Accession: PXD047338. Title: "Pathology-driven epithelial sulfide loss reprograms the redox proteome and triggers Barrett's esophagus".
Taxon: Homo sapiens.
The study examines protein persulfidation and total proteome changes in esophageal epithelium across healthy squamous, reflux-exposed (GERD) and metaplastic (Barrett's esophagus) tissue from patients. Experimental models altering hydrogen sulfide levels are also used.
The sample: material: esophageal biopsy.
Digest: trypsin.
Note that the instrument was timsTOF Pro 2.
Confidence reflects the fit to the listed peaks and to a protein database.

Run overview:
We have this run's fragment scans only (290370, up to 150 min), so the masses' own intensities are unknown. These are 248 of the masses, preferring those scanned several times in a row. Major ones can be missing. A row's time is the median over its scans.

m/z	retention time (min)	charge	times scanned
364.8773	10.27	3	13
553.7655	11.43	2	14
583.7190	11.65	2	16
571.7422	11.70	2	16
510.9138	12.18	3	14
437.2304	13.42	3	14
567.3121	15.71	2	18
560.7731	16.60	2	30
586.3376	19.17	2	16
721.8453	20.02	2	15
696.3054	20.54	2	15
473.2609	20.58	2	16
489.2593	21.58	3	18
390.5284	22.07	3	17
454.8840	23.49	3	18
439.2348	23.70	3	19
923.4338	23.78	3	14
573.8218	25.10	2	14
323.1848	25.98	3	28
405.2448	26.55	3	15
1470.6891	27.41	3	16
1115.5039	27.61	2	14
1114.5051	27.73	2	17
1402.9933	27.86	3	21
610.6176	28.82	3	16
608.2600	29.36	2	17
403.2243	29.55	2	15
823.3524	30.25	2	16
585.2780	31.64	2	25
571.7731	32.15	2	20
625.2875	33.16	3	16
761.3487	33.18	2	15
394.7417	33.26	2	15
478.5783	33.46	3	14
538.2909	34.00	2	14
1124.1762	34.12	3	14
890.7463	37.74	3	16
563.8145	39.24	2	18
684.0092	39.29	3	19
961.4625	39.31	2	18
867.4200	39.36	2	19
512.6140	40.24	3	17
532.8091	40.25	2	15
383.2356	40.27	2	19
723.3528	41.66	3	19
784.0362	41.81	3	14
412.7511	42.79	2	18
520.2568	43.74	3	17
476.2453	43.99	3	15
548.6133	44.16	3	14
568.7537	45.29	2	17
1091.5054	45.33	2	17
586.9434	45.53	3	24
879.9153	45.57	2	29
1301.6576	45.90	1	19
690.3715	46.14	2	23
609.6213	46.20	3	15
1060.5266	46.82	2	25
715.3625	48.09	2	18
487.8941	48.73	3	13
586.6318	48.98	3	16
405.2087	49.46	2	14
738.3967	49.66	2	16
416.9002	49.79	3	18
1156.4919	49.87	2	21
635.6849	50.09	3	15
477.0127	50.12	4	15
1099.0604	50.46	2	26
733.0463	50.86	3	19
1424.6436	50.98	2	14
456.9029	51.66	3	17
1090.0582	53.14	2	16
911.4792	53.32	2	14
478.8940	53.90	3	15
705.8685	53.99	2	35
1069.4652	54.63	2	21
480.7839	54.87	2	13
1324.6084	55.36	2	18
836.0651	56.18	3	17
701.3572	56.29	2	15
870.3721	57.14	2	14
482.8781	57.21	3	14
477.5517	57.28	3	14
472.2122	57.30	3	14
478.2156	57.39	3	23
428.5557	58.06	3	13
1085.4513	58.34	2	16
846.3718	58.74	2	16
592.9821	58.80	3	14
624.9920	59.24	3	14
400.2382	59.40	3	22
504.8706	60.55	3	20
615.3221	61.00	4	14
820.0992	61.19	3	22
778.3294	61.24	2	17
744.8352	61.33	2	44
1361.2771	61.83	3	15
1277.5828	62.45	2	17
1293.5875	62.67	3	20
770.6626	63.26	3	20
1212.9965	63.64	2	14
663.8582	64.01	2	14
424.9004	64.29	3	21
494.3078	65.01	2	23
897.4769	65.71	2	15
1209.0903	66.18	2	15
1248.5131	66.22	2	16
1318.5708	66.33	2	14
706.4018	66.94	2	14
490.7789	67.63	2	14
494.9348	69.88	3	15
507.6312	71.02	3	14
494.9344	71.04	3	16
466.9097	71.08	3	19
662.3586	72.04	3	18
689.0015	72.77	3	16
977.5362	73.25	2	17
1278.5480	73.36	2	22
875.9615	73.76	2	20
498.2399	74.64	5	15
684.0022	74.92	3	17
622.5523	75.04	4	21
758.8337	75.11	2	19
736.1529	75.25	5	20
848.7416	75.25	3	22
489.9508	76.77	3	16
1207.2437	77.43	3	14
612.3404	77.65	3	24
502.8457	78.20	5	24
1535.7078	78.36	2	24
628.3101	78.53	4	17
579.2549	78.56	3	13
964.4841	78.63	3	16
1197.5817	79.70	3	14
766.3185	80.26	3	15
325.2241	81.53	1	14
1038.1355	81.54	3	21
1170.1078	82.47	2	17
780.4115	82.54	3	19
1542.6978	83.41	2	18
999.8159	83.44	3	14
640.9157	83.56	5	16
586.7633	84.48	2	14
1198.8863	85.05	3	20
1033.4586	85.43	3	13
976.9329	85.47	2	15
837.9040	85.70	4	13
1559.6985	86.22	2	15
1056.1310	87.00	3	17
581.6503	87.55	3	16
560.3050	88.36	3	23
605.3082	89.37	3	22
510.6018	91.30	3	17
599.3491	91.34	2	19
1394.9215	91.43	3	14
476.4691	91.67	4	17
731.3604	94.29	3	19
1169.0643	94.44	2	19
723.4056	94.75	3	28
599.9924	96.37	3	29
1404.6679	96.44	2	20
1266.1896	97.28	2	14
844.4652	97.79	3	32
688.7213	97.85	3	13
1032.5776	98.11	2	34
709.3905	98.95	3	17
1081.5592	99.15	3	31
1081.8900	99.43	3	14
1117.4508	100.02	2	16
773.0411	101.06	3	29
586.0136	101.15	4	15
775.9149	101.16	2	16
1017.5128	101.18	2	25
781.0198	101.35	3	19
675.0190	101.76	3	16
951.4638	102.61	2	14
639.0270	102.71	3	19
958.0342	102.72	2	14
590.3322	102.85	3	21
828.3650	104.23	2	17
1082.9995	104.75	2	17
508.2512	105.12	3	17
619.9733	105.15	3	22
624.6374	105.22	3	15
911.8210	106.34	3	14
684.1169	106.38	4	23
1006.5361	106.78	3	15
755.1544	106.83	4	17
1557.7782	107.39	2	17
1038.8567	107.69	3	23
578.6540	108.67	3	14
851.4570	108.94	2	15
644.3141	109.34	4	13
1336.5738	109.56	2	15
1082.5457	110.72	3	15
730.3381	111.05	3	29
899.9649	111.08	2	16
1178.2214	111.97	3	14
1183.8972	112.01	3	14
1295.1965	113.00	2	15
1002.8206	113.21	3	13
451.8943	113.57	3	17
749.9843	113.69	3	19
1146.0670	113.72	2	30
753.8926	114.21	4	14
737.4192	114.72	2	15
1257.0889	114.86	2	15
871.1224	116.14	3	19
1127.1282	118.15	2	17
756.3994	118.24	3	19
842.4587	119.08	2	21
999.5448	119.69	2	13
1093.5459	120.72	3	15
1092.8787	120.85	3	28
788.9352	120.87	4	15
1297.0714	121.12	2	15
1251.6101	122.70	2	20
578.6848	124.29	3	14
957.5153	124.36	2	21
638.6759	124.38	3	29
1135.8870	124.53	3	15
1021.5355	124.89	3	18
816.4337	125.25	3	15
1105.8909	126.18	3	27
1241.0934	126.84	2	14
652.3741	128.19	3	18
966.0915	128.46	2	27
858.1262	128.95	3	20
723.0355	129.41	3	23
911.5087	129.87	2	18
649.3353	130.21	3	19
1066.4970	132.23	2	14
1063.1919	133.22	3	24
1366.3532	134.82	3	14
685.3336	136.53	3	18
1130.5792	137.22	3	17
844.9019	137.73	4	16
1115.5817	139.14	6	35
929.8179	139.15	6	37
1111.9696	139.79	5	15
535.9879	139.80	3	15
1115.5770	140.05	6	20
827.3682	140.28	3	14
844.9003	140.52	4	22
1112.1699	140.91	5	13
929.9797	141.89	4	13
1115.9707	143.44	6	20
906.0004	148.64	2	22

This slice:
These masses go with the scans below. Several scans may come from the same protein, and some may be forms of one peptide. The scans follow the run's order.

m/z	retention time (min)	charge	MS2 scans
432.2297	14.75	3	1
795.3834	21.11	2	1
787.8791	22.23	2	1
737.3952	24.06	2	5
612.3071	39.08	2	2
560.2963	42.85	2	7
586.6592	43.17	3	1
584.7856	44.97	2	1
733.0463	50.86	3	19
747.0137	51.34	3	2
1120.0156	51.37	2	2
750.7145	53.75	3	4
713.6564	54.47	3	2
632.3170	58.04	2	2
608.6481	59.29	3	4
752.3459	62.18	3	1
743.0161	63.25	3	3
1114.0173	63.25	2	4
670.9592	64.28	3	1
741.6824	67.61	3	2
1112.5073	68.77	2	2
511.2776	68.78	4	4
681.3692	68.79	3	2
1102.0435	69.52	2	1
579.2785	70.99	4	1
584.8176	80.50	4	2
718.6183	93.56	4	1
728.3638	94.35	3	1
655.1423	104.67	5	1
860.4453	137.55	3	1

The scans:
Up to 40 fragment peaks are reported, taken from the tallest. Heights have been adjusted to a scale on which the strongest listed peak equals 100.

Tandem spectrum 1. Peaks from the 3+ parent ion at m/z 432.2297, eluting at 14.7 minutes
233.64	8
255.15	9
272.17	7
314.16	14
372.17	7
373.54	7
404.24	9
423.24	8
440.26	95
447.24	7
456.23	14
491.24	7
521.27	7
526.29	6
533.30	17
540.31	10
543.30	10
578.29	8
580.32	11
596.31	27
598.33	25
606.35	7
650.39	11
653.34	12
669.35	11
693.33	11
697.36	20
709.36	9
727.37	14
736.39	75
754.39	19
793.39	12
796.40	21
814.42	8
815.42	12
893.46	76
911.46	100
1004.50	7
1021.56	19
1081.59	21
Proposed peptide: GTPKPSEGTPAPR - 99%
Protein: MICAL-like protein 1 (MICALL1, Q8N3F8)
Peak assignments:
- 272.17: y2
- 440.26: y4
- 598.33: y6
- 727.37: y7
- 814.42: y8
- 911.46: y9
- 456.23: y9^2
- 697.36: b7
- 580.32: y6-H2O
- 709.36: y7-H2O
- 796.40: y8-H2O
- 893.46: y9-H2O
- 1021.56: y10-H2O
- 596.31: int PKPSEG

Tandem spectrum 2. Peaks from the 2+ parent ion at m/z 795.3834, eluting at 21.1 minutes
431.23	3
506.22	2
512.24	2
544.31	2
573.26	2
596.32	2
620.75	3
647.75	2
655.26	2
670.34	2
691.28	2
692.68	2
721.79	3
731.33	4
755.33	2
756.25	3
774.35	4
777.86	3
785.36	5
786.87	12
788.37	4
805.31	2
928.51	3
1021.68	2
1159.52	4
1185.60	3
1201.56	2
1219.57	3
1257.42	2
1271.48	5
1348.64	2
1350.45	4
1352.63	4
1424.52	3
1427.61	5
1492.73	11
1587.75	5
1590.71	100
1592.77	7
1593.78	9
Proposed peptide: LQM(+31.99)EQQQQLQQR - 35%
Protein: Mitochondrial import receptor subunit TOM22 homolog (TOMM22, Q9NS69), if the peptide is right
Peak assignments:
- 431.23: y3
- 544.31: y4
- 928.51: y7
- 1185.60: y9
- 1348.64: y10
- 1159.52: b9
- 786.87: precursor-NH3^2

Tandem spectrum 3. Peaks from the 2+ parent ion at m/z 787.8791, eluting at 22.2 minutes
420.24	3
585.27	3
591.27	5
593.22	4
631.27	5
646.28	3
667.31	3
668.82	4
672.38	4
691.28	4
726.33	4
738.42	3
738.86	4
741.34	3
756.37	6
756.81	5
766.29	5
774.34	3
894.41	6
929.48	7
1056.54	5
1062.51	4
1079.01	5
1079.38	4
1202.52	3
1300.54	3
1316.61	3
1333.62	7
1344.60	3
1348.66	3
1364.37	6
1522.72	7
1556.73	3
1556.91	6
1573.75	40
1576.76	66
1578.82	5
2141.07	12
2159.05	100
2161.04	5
Proposed peptide: LQM(+15.99)EQQQ(+0.98)QLQQR - 30%
Protein: Mitochondrial import receptor subunit TOM22 homolog (TOMM22, Q9NS69), if the peptide is right
Peak assignments:
- 672.38: y5
- 929.48: y7
- 1333.62: y10
- 667.31: y10^2
- 646.28: b5
- 774.34: b6
- 585.27: y9-NH3^2

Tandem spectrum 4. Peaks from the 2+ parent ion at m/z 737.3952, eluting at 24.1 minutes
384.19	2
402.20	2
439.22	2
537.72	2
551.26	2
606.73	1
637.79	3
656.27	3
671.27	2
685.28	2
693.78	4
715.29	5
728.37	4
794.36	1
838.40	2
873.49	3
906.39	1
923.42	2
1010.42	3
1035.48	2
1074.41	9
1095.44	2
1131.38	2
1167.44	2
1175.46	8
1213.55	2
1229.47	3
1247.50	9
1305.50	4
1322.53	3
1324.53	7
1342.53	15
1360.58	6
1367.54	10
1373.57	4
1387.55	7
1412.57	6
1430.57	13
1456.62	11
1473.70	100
Proposed peptide: LEETKGQINNSIK - 60%
Protein: Serpin B5 (SERPINB5, P36952), if the peptide is right
Peak assignments:
- 873.49: y8

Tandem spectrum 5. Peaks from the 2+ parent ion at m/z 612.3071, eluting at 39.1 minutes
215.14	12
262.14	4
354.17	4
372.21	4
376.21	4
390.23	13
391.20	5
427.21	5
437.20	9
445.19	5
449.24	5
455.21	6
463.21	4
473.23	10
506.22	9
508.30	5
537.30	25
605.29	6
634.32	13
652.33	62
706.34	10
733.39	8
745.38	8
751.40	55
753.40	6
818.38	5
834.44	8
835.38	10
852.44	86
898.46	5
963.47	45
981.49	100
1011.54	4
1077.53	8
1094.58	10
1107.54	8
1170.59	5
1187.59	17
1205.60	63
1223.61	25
Proposed peptide: ELETVDFKDK - 99%
Protein: Serpin B5 (SERPINB5, P36952)
Peak assignments:
- 262.14: y2
- 390.23: y3
- 537.30: y4
- 652.33: y5
- 751.40: y6
- 852.44: y7
- 981.49: y8
- 1094.58: y9
- 634.32: y5-H2O
- 733.39: y6-H2O
- 834.44: y7-H2O
- 963.47: y8-H2O
- 354.17: b3-H2O
- 455.21: b4-H2O
- 473.23: b8-NH3^2
- 215.14: a2
- 1223.61: precursor
- 391.20: int DFK
- 445.19: int ETVD
- 506.22: int DFKD

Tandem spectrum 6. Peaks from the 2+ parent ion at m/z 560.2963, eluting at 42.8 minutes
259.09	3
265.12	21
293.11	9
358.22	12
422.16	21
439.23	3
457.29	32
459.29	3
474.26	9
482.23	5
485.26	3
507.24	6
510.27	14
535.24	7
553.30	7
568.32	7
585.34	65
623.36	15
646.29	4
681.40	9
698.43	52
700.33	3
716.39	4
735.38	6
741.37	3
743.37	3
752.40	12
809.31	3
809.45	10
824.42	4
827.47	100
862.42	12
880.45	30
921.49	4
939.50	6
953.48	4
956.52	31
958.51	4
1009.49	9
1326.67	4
Proposed peptide: YEEIAKQT(-18.01)R - 65%; alternatively YEEAIKQT(-18.01)R - 10%
Peak assignments for the first candidate:
- 585.34: y5
- 698.43: y6
- 827.47: y7
- 956.52: y8
- 293.11: b2
- 422.16: b3
- 535.24: b4
- 862.42: b7
- 568.32: y5-NH3
- 681.40: y6-NH3
- 265.12: a2
- 507.24: a4

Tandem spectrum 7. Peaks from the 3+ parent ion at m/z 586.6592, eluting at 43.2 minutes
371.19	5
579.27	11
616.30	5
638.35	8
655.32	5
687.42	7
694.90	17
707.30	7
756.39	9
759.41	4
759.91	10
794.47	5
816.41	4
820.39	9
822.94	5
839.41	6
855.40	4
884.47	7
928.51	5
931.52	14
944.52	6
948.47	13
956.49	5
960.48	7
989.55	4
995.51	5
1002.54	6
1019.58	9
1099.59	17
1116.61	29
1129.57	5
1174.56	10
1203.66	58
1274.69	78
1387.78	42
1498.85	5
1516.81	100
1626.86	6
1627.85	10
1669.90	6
Proposed peptide: LQELASPPAGRPTPAPR - 99%
Protein: MICAL-like protein 1 (MICALL1, Q8N3F8)
Peak assignments:
- 638.35: y6
- 794.47: y7
- 1019.58: y10
- 1116.61: y11
- 1203.66: y12
- 1274.69: y13
- 1387.78: y14
- 1516.81: y15
- 822.94: y16^2
- 371.19: b3
- 1002.54: y10-NH3
- 1099.59: y11-NH3
- 1626.86: y16-H2O
- 1627.85: y16-NH3

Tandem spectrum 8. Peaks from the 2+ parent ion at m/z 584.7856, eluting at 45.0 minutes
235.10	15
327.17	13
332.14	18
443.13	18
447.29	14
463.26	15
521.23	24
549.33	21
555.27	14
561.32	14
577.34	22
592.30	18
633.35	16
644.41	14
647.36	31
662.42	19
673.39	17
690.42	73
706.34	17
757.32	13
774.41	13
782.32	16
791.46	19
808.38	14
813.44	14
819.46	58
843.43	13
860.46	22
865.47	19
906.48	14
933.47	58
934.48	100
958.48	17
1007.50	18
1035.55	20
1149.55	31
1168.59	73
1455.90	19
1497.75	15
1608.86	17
Proposed peptide: KVSVYLEDTD - 99%
Protein: Myelin protein zero-like protein 2 (MPZL2, O60487)
Peak assignments:
- 235.10: y2
- 577.34: b5
- 690.42: b6
- 819.46: b7
- 934.48: b8
- 1035.55: b9
- 673.39: b6-NH3
- 662.42: a6
- 463.26: int SVYL
- 521.23: int YLED

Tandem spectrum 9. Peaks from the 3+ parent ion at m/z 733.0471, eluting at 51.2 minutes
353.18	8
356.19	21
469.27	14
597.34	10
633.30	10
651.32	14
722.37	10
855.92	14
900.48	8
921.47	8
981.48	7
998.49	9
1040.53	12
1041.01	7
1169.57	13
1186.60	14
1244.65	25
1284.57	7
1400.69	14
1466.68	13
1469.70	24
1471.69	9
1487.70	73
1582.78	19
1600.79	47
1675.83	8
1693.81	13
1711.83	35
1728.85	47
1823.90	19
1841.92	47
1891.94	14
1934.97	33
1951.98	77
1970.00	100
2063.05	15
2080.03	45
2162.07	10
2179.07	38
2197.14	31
Proposed peptide: no peptide assigned

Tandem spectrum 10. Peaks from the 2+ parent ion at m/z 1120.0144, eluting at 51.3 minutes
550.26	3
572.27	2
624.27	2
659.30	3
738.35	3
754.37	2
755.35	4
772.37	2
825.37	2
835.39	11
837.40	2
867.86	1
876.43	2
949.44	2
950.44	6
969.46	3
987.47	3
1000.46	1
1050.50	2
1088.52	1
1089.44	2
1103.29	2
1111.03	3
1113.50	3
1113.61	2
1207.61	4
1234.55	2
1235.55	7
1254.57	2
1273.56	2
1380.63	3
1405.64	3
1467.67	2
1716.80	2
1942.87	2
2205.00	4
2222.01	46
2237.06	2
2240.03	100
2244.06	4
Proposed peptide: QLNSESLSQW(+15.99)TNPSTM(+15.99)ANAK - 90%
Protein: Serpin B5 (SERPINB5, P36952)
Peak assignments:
- 550.26: y5
- 738.35: y7
- 835.39: y8
- 949.44: y9
- 1050.50: y10
- 1380.63: y12
- 1467.67: y13
- 572.27: b5
- 659.30: b6
- 772.37: b7
- 987.47: b9
- 1234.55: y11-H2O
- 1235.55: y11-NH3
- 825.37: y15-H2O^2
- 754.37: b7-H2O
- 755.35: b7-NH3
- 969.46: b9-H2O
- 1273.56: b11-NH3
- 1111.03: precursor-H2O^2

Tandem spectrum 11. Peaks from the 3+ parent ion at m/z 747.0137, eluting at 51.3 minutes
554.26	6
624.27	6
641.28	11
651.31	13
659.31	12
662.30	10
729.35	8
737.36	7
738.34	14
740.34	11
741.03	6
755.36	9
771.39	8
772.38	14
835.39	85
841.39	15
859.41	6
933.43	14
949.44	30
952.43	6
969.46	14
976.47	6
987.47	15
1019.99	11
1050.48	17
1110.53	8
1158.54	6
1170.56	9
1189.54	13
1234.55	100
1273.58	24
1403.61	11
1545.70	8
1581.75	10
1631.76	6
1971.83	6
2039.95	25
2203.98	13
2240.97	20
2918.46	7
Proposed peptide: QLNSESLSQW(+15.99)TNPSTM(+15.99)ANAK - 40%
Protein: Serpin B5 (SERPINB5, P36952), if the peptide is right
Peak assignments:
- 651.31: y6
- 738.34: y7
- 835.39: y8
- 949.44: y9
- 1050.48: y10
- 659.31: b6
- 772.38: b7
- 859.41: b8
- 987.47: b9
- 1189.54: b10
- 771.39: y8-CH4SO
- 1234.55: y11-H2O
- 933.43: y17-H2O^2
- 554.26: b5-H2O
- 641.28: b6-H2O
- 755.36: b7-NH3
- 841.39: b8-H2O
- 969.46: b9-H2O
- 1273.58: b11-NH3

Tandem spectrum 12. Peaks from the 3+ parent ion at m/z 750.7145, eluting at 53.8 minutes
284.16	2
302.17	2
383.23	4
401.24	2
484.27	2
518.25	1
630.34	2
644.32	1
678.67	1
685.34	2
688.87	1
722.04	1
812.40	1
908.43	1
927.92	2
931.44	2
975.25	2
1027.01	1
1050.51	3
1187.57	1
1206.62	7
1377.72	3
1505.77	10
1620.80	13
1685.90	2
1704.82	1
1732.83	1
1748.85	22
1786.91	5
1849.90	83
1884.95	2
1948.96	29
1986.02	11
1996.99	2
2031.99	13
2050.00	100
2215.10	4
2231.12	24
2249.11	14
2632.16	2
Proposed peptide: SITVTQDEGIRPSTTM(+15.99)EGLAK - 99%
Protein: 3-ketoacyl-CoA thiolase, peroxisomal (ACAA1, P09110)
Peak assignments:
- 1050.51: y10
- 1206.62: y11
- 688.87: y13^2
- 1505.77: y14
- 1620.80: y15
- 1748.85: y16
- 1849.90: y17
- 1948.96: y18
- 2050.00: y19
- 302.17: b3
- 401.24: b4
- 630.34: b6
- 931.44: b9
- 1986.02: y19-CH4SO
- 2031.99: y19-H2O
- 284.16: b3-H2O
- 383.23: b4-H2O
- 484.27: b5-H2O

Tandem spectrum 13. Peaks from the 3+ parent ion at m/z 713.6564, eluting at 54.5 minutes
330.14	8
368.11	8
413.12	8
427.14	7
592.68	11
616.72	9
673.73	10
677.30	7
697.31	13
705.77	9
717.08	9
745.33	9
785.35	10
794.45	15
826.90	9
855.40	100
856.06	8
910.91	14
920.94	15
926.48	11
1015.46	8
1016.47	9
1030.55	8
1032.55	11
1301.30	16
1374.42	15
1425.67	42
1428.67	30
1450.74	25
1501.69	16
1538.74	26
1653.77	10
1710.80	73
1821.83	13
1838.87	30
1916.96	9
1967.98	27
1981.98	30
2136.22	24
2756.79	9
Proposed peptide: GNEEGDSSGFEHVFSGEVKK - 90%
Protein: Uridylate-specific endoribonuclease (ENDOU, P21128)
Peak assignments:
- 794.45: y7
- 1030.55: y9
- 1450.74: y13
- 826.90: y15^2
- 855.40: y16^2
- 1838.87: y17
- 1821.83: y17-NH3
- 910.91: y17-H2O^2
- 413.12: b4-NH3

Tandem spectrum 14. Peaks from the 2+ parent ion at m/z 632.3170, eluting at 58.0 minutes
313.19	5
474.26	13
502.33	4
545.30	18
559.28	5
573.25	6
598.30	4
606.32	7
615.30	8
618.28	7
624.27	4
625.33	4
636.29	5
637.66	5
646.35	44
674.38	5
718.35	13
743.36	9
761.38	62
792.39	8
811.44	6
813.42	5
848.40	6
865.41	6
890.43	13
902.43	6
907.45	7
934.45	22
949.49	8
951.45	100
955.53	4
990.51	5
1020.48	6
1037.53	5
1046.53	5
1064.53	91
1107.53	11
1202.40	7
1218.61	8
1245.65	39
Proposed peptide: AQIW(+3.99)DTAGLER - 90%
Protein: Ras-related protein Rab-25 (RAB25, P57735)
Peak assignments:
- 474.26: y4
- 545.30: y5
- 646.35: y6
- 761.38: y7
- 951.45: y8
- 1064.53: y9
- 313.19: b3
- 618.28: b5
- 743.36: y7-H2O
- 1046.53: y9-H2O

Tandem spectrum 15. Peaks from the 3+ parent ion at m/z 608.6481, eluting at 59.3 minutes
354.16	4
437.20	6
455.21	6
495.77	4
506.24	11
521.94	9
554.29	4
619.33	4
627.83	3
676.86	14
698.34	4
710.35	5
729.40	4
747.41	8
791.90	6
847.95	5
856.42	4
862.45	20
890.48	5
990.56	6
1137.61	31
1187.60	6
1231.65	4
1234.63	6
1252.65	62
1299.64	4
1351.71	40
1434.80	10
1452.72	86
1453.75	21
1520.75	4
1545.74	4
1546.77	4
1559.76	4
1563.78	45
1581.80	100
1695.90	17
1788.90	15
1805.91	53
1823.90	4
Against scan 5, the neutral mass is about 600.32 Da heavier. Moved by the same mass: scan 5's y2 to 862.45 (y7 here), y3 to 990.56 (y8 here), y4 to 1137.61 (y9 here), y5 to 1252.65 (y10 here), y6 to 1351.71 (y11 here).
Proposed peptide: ELETVDFKDKLEETK - 99%
Protein: Serpin B5 (SERPINB5, P36952)
Peak assignments:
- 506.24: y4
- 619.33: y5
- 747.41: y6
- 862.45: y7
- 990.56: y8
- 495.77: y8^2
- 1137.61: y9
- 1252.65: y10
- 1351.71: y11
- 1581.80: y13
- 847.95: y14^2
- 729.40: y6-H2O
- 1234.63: y10-H2O
- 1563.78: y13-H2O
- 354.16: b3-H2O
- 455.21: b4-H2O
- 554.29: b5-H2O
- 1187.60: b10-H2O
- 1559.76: b13-NH3

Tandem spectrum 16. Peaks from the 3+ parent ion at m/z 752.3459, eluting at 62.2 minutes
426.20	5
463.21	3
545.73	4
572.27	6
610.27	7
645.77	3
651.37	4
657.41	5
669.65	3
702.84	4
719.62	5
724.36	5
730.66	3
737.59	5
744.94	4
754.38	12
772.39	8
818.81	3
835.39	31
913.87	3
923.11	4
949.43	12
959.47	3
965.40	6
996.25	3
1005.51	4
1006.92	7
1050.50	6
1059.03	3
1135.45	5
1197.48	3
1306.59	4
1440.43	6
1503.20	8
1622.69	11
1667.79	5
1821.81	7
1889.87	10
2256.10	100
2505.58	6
Proposed peptide: QLNSESLSQW(+31.99)TNPSTM(+15.99)ANAK - 35%
Protein: Serpin B5 (SERPINB5, P36952), if the peptide is right
Peak assignments:
- 835.39: y8
- 949.43: y9
- 1050.50: y10
- 572.27: b5
- 772.39: b7
- 1306.59: b11
- 426.20: b4-NH3
- 754.38: b7-H2O

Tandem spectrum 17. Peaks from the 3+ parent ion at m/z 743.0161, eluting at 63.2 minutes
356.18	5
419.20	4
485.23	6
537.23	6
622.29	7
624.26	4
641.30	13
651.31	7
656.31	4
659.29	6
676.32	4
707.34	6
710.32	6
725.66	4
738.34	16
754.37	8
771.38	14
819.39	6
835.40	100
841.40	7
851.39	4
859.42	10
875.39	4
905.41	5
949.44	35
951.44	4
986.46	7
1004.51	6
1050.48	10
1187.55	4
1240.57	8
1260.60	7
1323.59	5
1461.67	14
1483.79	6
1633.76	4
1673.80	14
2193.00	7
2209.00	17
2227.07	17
Proposed peptide: QLNSESLSQW(+3.99)TNPSTM(+15.99)ANAK - 40%
Protein: Serpin B5 (SERPINB5, P36952), if the peptide is right
Peak assignments:
- 651.31: y6
- 738.34: y7
- 835.40: y8
- 949.44: y9
- 1050.48: y10
- 1240.57: y11
- 659.29: b6
- 859.42: b8
- 819.39: y15-H2O^2
- 641.30: b6-H2O
- 754.37: b7-H2O
- 841.40: b8-H2O
- 1260.60: b11-H2O

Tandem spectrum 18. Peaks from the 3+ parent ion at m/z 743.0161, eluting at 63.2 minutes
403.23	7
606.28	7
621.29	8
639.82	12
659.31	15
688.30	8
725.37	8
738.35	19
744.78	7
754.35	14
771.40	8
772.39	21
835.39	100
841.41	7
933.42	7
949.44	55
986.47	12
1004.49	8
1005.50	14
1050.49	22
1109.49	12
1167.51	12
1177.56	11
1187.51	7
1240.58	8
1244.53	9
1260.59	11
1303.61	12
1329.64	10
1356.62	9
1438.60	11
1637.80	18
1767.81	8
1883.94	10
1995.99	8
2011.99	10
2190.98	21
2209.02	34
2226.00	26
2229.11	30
Proposed peptide: QLNSESLSQW(+3.99)TNPSTM(+15.99)ANAK - 40%
Protein: Serpin B5 (SERPINB5, P36952), if the peptide is right
Peak assignments:
- 403.23: y4
- 738.35: y7
- 835.39: y8
- 949.44: y9
- 1050.49: y10
- 1240.58: y11
- 659.31: b6
- 772.39: b7
- 1177.56: b10
- 1637.80: y15-H2O
- 1767.81: y16-NH3
- 841.41: b8-H2O
- 1260.59: b11-H2O

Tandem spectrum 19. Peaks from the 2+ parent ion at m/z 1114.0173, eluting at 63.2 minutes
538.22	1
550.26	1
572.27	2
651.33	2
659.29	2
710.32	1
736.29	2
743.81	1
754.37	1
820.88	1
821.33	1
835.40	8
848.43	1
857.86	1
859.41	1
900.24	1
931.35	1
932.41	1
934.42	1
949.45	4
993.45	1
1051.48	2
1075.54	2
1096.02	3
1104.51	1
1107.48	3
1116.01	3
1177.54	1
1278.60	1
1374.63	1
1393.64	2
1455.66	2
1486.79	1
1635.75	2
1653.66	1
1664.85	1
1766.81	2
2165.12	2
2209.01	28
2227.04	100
Relative to scan 10, the neutral mass is about 11.99 Da lighter. Recurring here: that scan's b5, b6, y5, y8 and y9. Shifted by that mass: that scan's y13 to 1455.66.
Proposed peptide: QLNSESLSQW(+3.99)TNPSTM(+15.99)ANAK - 85%
Protein: Serpin B5 (SERPINB5, P36952)
Peak assignments:
- 550.26: y5
- 651.33: y6
- 835.40: y8
- 949.45: y9
- 1455.66: y13
- 993.45: y18^2
- 572.27: b5
- 659.29: b6
- 859.41: b8
- 1177.54: b10
- 1278.60: b11
- 932.41: y9-NH3
- 1766.81: y16-H2O
- 754.37: b7-H2O
- 1374.63: b12-H2O
- 2227.04: precursor

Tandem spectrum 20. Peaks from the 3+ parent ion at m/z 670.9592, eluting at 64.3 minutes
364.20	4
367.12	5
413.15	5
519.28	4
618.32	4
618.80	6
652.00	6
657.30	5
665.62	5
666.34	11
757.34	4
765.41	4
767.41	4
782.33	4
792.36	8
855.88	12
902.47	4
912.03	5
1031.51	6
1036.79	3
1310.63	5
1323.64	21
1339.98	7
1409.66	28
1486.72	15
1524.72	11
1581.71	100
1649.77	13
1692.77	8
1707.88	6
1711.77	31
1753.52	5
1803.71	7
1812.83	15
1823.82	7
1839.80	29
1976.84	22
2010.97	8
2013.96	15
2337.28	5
Proposed peptide: GNEEGDSSGFEHVFSGEVK - 99%
Protein: Uridylate-specific endoribonuclease (ENDOU, P21128)
Peak assignments:
- 519.28: y5
- 666.34: y6
- 765.41: y7
- 902.47: y8
- 1031.51: y9
- 1409.66: y13
- 1581.71: y15
- 855.88: y16^2
- 1839.80: y17
Another precursor seems to contribute: SLYYYIQQDTKGDYQK, 3+, precursor 671.65. Ions: y11 1323.64, y12 1486.72, y13 1649.77, y14 1812.83

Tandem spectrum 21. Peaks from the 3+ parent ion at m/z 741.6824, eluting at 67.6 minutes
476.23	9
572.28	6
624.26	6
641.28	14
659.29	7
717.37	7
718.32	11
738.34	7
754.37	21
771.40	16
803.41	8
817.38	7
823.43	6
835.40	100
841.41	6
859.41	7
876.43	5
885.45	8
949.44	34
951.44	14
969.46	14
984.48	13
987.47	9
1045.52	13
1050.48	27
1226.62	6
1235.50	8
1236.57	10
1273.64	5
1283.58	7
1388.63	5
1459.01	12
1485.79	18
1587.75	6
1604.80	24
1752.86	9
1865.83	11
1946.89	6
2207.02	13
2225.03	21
Against scan 10, this peptide measures about 15.99 Da lighter. Recurring here: that scan's b5, b6, b9, y7, y8, y9 and y10.
Proposed peptide: QLNSESLSQWTNPSTM(+15.99)ANAK - 90%
Protein: Serpin B5 (SERPINB5, P36952)
Peak assignments:
- 738.34: y7
- 835.40: y8
- 949.44: y9
- 1050.48: y10
- 1236.57: y11
- 572.28: b5
- 659.29: b6
- 859.41: b8
- 987.47: b9
- 1388.63: b12
- 771.40: y8-CH4SO
- 817.38: y8-H2O
- 641.28: b6-H2O
- 754.37: b7-H2O
- 841.41: b8-H2O
- 969.46: b9-H2O

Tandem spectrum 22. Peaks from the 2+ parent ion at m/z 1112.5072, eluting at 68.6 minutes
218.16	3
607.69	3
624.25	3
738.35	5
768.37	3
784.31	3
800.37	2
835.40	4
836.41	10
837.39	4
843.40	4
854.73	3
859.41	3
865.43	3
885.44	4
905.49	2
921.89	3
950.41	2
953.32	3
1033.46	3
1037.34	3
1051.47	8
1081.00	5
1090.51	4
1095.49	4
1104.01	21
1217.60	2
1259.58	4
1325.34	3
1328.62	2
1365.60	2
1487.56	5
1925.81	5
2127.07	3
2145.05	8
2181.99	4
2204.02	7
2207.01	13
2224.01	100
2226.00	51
Against scan 21, the neutral mass is about 0.97 Da heavier. The peaks in common include that scan's b8, y7 and y8. Shifted by that mass: scan 21's y9 to 950.41, y10 to 1051.47.
Proposed peptide: QLNSESLSQWTN(+0.98)PSTM(+15.99)ANAK - 75%
Protein: Serpin B5 (SERPINB5, P36952), if the peptide is right
Peak assignments:
- 738.35: y7
- 835.40: y8
- 950.41: y9
- 1051.47: y10
- 1365.60: y12
- 859.41: b8
- 1033.46: y10-H2O
- 1104.01: precursor-NH3^2
- 2224.01: precursor

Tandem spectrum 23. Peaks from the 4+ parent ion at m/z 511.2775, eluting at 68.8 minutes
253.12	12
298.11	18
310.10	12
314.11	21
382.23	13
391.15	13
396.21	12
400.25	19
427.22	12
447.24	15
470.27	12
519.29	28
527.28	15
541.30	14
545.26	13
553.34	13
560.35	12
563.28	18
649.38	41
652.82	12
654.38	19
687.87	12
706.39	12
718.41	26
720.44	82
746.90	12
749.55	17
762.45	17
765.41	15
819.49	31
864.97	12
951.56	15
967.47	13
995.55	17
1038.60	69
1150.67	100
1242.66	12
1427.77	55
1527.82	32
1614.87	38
Proposed peptide: SLNLSTEFISSTKRPYAK - 90%
Protein: Serpin B5 (SERPINB5, P36952)
Peak assignments:
- 762.45: y6
- 519.29: y9^2
- 1150.67: y10
- 649.38: y11^2
- 1527.82: y13
- 1614.87: y14

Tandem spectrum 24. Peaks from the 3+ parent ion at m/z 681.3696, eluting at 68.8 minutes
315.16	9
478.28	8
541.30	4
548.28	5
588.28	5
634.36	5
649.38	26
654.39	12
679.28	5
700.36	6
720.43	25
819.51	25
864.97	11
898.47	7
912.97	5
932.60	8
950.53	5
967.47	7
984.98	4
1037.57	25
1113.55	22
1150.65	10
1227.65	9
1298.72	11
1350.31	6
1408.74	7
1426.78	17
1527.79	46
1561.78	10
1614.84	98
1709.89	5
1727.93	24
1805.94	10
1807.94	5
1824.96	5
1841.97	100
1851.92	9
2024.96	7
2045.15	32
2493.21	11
Same neutral mass as scan 23, at another charge and at about the same time. The peaks in common include that scan's y10, y13 and y14.
Proposed peptide: SLNLSTEFISSTKRPYAK - 99%
Protein: Serpin B5 (SERPINB5, P36952)
Peak assignments:
- 634.36: y5
- 950.53: y8
- 1037.57: y9
- 1150.65: y10
- 1426.78: y12
- 1527.79: y13
- 1614.84: y14
- 1727.93: y15
- 1841.97: y16
- 315.16: b3
- 1408.74: b13
- 1824.96: b16
- 912.97: b16^2
- 1709.89: y15-H2O
- 1807.94: b16-NH3

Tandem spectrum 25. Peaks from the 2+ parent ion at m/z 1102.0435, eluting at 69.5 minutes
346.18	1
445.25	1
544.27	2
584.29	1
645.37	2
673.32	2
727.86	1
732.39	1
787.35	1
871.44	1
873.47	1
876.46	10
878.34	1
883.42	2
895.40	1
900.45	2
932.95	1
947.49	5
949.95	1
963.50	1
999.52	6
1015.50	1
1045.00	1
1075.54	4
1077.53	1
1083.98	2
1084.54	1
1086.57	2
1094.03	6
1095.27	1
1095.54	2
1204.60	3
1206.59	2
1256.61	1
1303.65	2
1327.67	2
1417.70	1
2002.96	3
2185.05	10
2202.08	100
Proposed peptide: SSLQQENLVEQAGSSSLVNGR - 99%
Protein: MICAL-like protein 1 (MICALL1, Q8N3F8)
Peak assignments:
- 346.18: y3
- 445.25: y4
- 645.37: y6
- 732.39: y7
- 876.46: y9
- 947.49: y10
- 1075.54: y11
- 1204.60: y12
- 1303.65: y13
- 544.27: b5
- 673.32: b6
- 787.35: b7
- 900.45: b8
- 999.52: b9
- 1256.61: b11
- 1327.67: b12
- 949.95: y18-NH3^2
- 883.42: b8-NH3

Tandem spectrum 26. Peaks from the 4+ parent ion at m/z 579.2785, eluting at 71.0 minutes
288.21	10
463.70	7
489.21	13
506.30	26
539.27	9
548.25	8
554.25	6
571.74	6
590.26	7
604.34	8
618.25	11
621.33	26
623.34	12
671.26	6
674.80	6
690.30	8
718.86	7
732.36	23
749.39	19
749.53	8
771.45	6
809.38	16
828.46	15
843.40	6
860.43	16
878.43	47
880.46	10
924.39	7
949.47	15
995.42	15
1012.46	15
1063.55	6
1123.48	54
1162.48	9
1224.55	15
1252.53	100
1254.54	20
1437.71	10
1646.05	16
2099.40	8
Proposed peptide: ATGHGEHFSAQELAEQDAFLR - 99%
Protein: Uridylate-specific endoribonuclease (ENDOU, P21128)
Peak assignments:
- 506.30: y4
- 621.33: y5
- 749.39: y6
- 878.43: y7
- 949.47: y8
- 690.30: b7
- 924.39: b9
- 995.42: b10
- 1123.48: b11
- 1252.53: b12
- 732.36: y6-NH3
- 860.43: y7-H2O
- 489.21: b10-H2O^2
- 618.25: b12-NH3^2
- 674.80: b13-NH3^2

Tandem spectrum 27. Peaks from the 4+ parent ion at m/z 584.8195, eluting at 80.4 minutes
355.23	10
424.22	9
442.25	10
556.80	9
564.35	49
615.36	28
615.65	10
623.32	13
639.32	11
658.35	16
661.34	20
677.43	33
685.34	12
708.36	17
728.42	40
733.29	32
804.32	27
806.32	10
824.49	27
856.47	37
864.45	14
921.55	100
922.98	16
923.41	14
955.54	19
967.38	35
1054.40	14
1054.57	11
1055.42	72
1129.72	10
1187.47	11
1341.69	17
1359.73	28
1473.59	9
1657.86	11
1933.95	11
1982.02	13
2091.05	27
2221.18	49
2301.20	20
Proposed peptide: ILQHKDELNADHPFIYIIR picked at isotope +1 - 85%; alternatively ILQHKDELN(+0.98)ADHPFIYIIR - 5%
Protein: Serpin B5 (SERPINB5, P36952)
Peak assignments for the first candidate:
- 564.35: y4
- 677.43: y5
- 824.49: y6
- 921.55: y7
- 355.23: b3
- 864.45: b7
- 639.32: b11^2
- 1341.69: y11-NH3
- 2091.05: y17-H2O
- 424.22: b7-NH3^2

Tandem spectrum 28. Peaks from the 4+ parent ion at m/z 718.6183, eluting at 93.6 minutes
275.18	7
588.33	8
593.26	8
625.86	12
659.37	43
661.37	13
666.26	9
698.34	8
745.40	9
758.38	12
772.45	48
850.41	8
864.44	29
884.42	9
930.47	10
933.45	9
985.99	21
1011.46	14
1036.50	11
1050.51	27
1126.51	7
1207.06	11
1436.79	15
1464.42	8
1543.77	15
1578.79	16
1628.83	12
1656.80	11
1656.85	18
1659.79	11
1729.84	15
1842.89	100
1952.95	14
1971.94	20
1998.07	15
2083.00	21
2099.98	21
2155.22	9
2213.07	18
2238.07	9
Proposed peptide: LAYGAGREDVRPEEIADQELAEALQK - 90%
Protein: Protein DDI1 homolog 2 (DDI2, Q5TDH0)
Peak assignments:
- 275.18: y2
- 588.33: y5
- 659.37: y6
- 772.45: y7
- 933.45: b9
- 1543.77: b14
- 1656.85: b15
- 864.44: b16^2
- 1842.89: b17
- 985.99: b18^2
- 2099.98: b19
- 1050.51: b19^2
- 2213.07: b20
- 1207.06: b22^2
- 1952.95: b18-H2O
- 2083.00: b19-NH3
- 1628.83: a15

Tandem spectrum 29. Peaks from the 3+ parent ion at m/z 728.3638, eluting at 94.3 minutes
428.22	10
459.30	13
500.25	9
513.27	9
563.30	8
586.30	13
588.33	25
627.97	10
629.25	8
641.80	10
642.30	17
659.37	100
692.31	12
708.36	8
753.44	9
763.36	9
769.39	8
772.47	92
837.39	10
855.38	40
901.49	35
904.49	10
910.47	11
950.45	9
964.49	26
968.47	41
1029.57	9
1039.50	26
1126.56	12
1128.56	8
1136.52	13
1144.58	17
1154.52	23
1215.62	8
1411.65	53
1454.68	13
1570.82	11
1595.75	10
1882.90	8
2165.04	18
Compared with scan 28, this peptide measures about 688.37 Da lighter. Shared peaks include that scan's y5, y6 and y7. Moved by the same mass, divided by the ion's charge: that scan's b14 to 855.38 (b7 here), b15 to 968.47 (b8 here), b17 to 1154.52 (b10 here), b18^2 to 641.80 (b11^2 here).
Proposed peptide: EDVRPEEIADQELAEALQK - 99%
Protein: Protein DDI1 homolog 2 (DDI2, Q5TDH0)
Peak assignments:
- 588.33: y5
- 659.37: y6
- 772.47: y7
- 901.49: y8
- 1029.57: y9
- 1144.58: y10
- 1215.62: y11
- 500.25: b4
- 855.38: b7
- 968.47: b8
- 1039.50: b9
- 1154.52: b10
- 641.80: b11^2
- 1411.65: b12
- 1595.75: b14
- 1126.56: y10-H2O
- 837.39: b7-H2O
- 950.45: b8-H2O
- 1136.52: b10-H2O

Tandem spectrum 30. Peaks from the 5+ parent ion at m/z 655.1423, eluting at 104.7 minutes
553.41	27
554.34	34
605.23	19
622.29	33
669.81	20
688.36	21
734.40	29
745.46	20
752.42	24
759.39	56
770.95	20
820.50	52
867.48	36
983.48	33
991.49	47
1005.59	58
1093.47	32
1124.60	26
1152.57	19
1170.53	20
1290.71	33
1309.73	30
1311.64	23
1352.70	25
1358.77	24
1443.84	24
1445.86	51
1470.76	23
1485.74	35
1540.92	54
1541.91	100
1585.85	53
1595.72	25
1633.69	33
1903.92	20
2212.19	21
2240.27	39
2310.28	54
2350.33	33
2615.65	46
Proposed peptide: FGRDM(+15.99)ETIGFAVYEVPPELVGQPAVHLKR - 60%
Protein: Calpain-1 catalytic subunit (CAPN1, P07384), if the peptide is right
Peak assignments:
- 820.50: y7
- 1005.59: y9
- 1443.84: y13
- 1540.92: y14
- 770.95: y14^2
- 1170.53: b10

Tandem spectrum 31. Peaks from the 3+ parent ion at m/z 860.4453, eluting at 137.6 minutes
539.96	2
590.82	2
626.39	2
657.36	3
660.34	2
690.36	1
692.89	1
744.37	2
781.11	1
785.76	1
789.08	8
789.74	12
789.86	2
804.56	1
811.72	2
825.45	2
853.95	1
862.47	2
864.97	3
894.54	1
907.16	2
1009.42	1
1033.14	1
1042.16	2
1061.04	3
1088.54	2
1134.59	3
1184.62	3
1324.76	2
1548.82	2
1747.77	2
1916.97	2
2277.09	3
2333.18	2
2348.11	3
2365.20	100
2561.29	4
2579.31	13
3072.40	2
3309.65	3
Proposed peptide: DVPFGFQTVTSDVNKLSSFYSLK - 60%
Protein: Serpin B5 (SERPINB5, P36952), if the peptide is right
Peak assignments:
- 657.36: y5
- 1916.97: y17
- 1061.04: y19^2
- 1134.59: y20^2
- 2365.20: y21
- 789.08: y21^3
- 2579.31: precursor

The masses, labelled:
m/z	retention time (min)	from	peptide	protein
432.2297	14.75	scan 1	GTPKPSEGTPAPR	MICALL1
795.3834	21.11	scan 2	LQM(+31.99)EQQQQLQQR (only a guess)	TOMM22, if the peptide is right
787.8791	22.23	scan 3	LQM(+15.99)EQQQ(+0.98)QLQQR (only a guess)	TOMM22, if the peptide is right
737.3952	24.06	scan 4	LEETKGQINNSIK (uncertain)	SERPINB5, if the peptide is right
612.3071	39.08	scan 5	ELETVDFKDK	SERPINB5
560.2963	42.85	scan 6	YEEIAKQT(-18.01)R (uncertain)	-
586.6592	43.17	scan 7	LQELASPPAGRPTPAPR	MICALL1
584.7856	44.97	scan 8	KVSVYLEDTD	MPZL2
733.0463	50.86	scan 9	no label	-
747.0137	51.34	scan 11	QLNSESLSQW(+15.99)TNPSTM(+15.99)ANAK (only a guess)	SERPINB5, if the peptide is right
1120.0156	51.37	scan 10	QLNSESLSQW(+15.99)TNPSTM(+15.99)ANAK	SERPINB5
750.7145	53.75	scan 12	SITVTQDEGIRPSTTM(+15.99)EGLAK	ACAA1
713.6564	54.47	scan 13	GNEEGDSSGFEHVFSGEVKK	ENDOU
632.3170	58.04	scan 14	AQIW(+3.99)DTAGLER	RAB25
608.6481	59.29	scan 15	ELETVDFKDKLEETK	SERPINB5
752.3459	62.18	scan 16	QLNSESLSQW(+31.99)TNPSTM(+15.99)ANAK (only a guess)	SERPINB5, if the peptide is right
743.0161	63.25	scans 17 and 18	QLNSESLSQW(+3.99)TNPSTM(+15.99)ANAK (only a guess)	SERPINB5, if the peptide is right
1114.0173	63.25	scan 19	QLNSESLSQW(+3.99)TNPSTM(+15.99)ANAK	SERPINB5
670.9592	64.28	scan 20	GNEEGDSSGFEHVFSGEVK	ENDOU
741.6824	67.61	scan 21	QLNSESLSQWTNPSTM(+15.99)ANAK	SERPINB5
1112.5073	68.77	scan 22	QLNSESLSQWTN(+0.98)PSTM(+15.99)ANAK (uncertain)	SERPINB5, if the peptide is right
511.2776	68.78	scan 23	SLNLSTEFISSTKRPYAK	SERPINB5
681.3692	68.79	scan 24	SLNLSTEFISSTKRPYAK	SERPINB5
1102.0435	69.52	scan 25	SSLQQENLVEQAGSSSLVNGR	MICALL1
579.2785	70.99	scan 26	ATGHGEHFSAQELAEQDAFLR	ENDOU
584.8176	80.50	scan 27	ILQHKDELNADHPFIYIIR picked at isotope +1	SERPINB5
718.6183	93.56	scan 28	LAYGAGREDVRPEEIADQELAEALQK	DDI2
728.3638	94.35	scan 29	EDVRPEEIADQELAEALQK	DDI2
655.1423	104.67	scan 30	FGRDM(+15.99)ETIGFAVYEVPPELVGQPAVHLKR (uncertain)	CAPN1, if the peptide is right
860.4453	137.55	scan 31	DVPFGFQTVTSDVNKLSSFYSLK (uncertain)	SERPINB5, if the peptide is right

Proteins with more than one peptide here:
- Scans 1, 7 and 25: 3 peptides of MICAL-like protein 1 (MICALL1, Q8N3F8). These scans cover residues 290-306, 323-343 and 354-366 of its 863 residues.
- Scans 5, 10, 15, 19, 21, 23, 24 and 27: 5 peptides of Serpin B5 (SERPINB5, P36952). These scans cover residues 97-129, 249-268 and 341-359 of its 375 residues. Scans 4, 11, 16, 17, 18, 22 and 31 may belong here too.
- Scans 13, 20 and 26: 3 peptides of Uridylate-specific endoribonuclease (ENDOU, P21128). These scans cover residues 212-232 and 274-293 of its 410 residues.
- Scans 28 and 29: 2 peptides of Protein DDI1 homolog 2 (DDI2, Q5TDH0). These scans cover residues 364-389 of its 399 residues.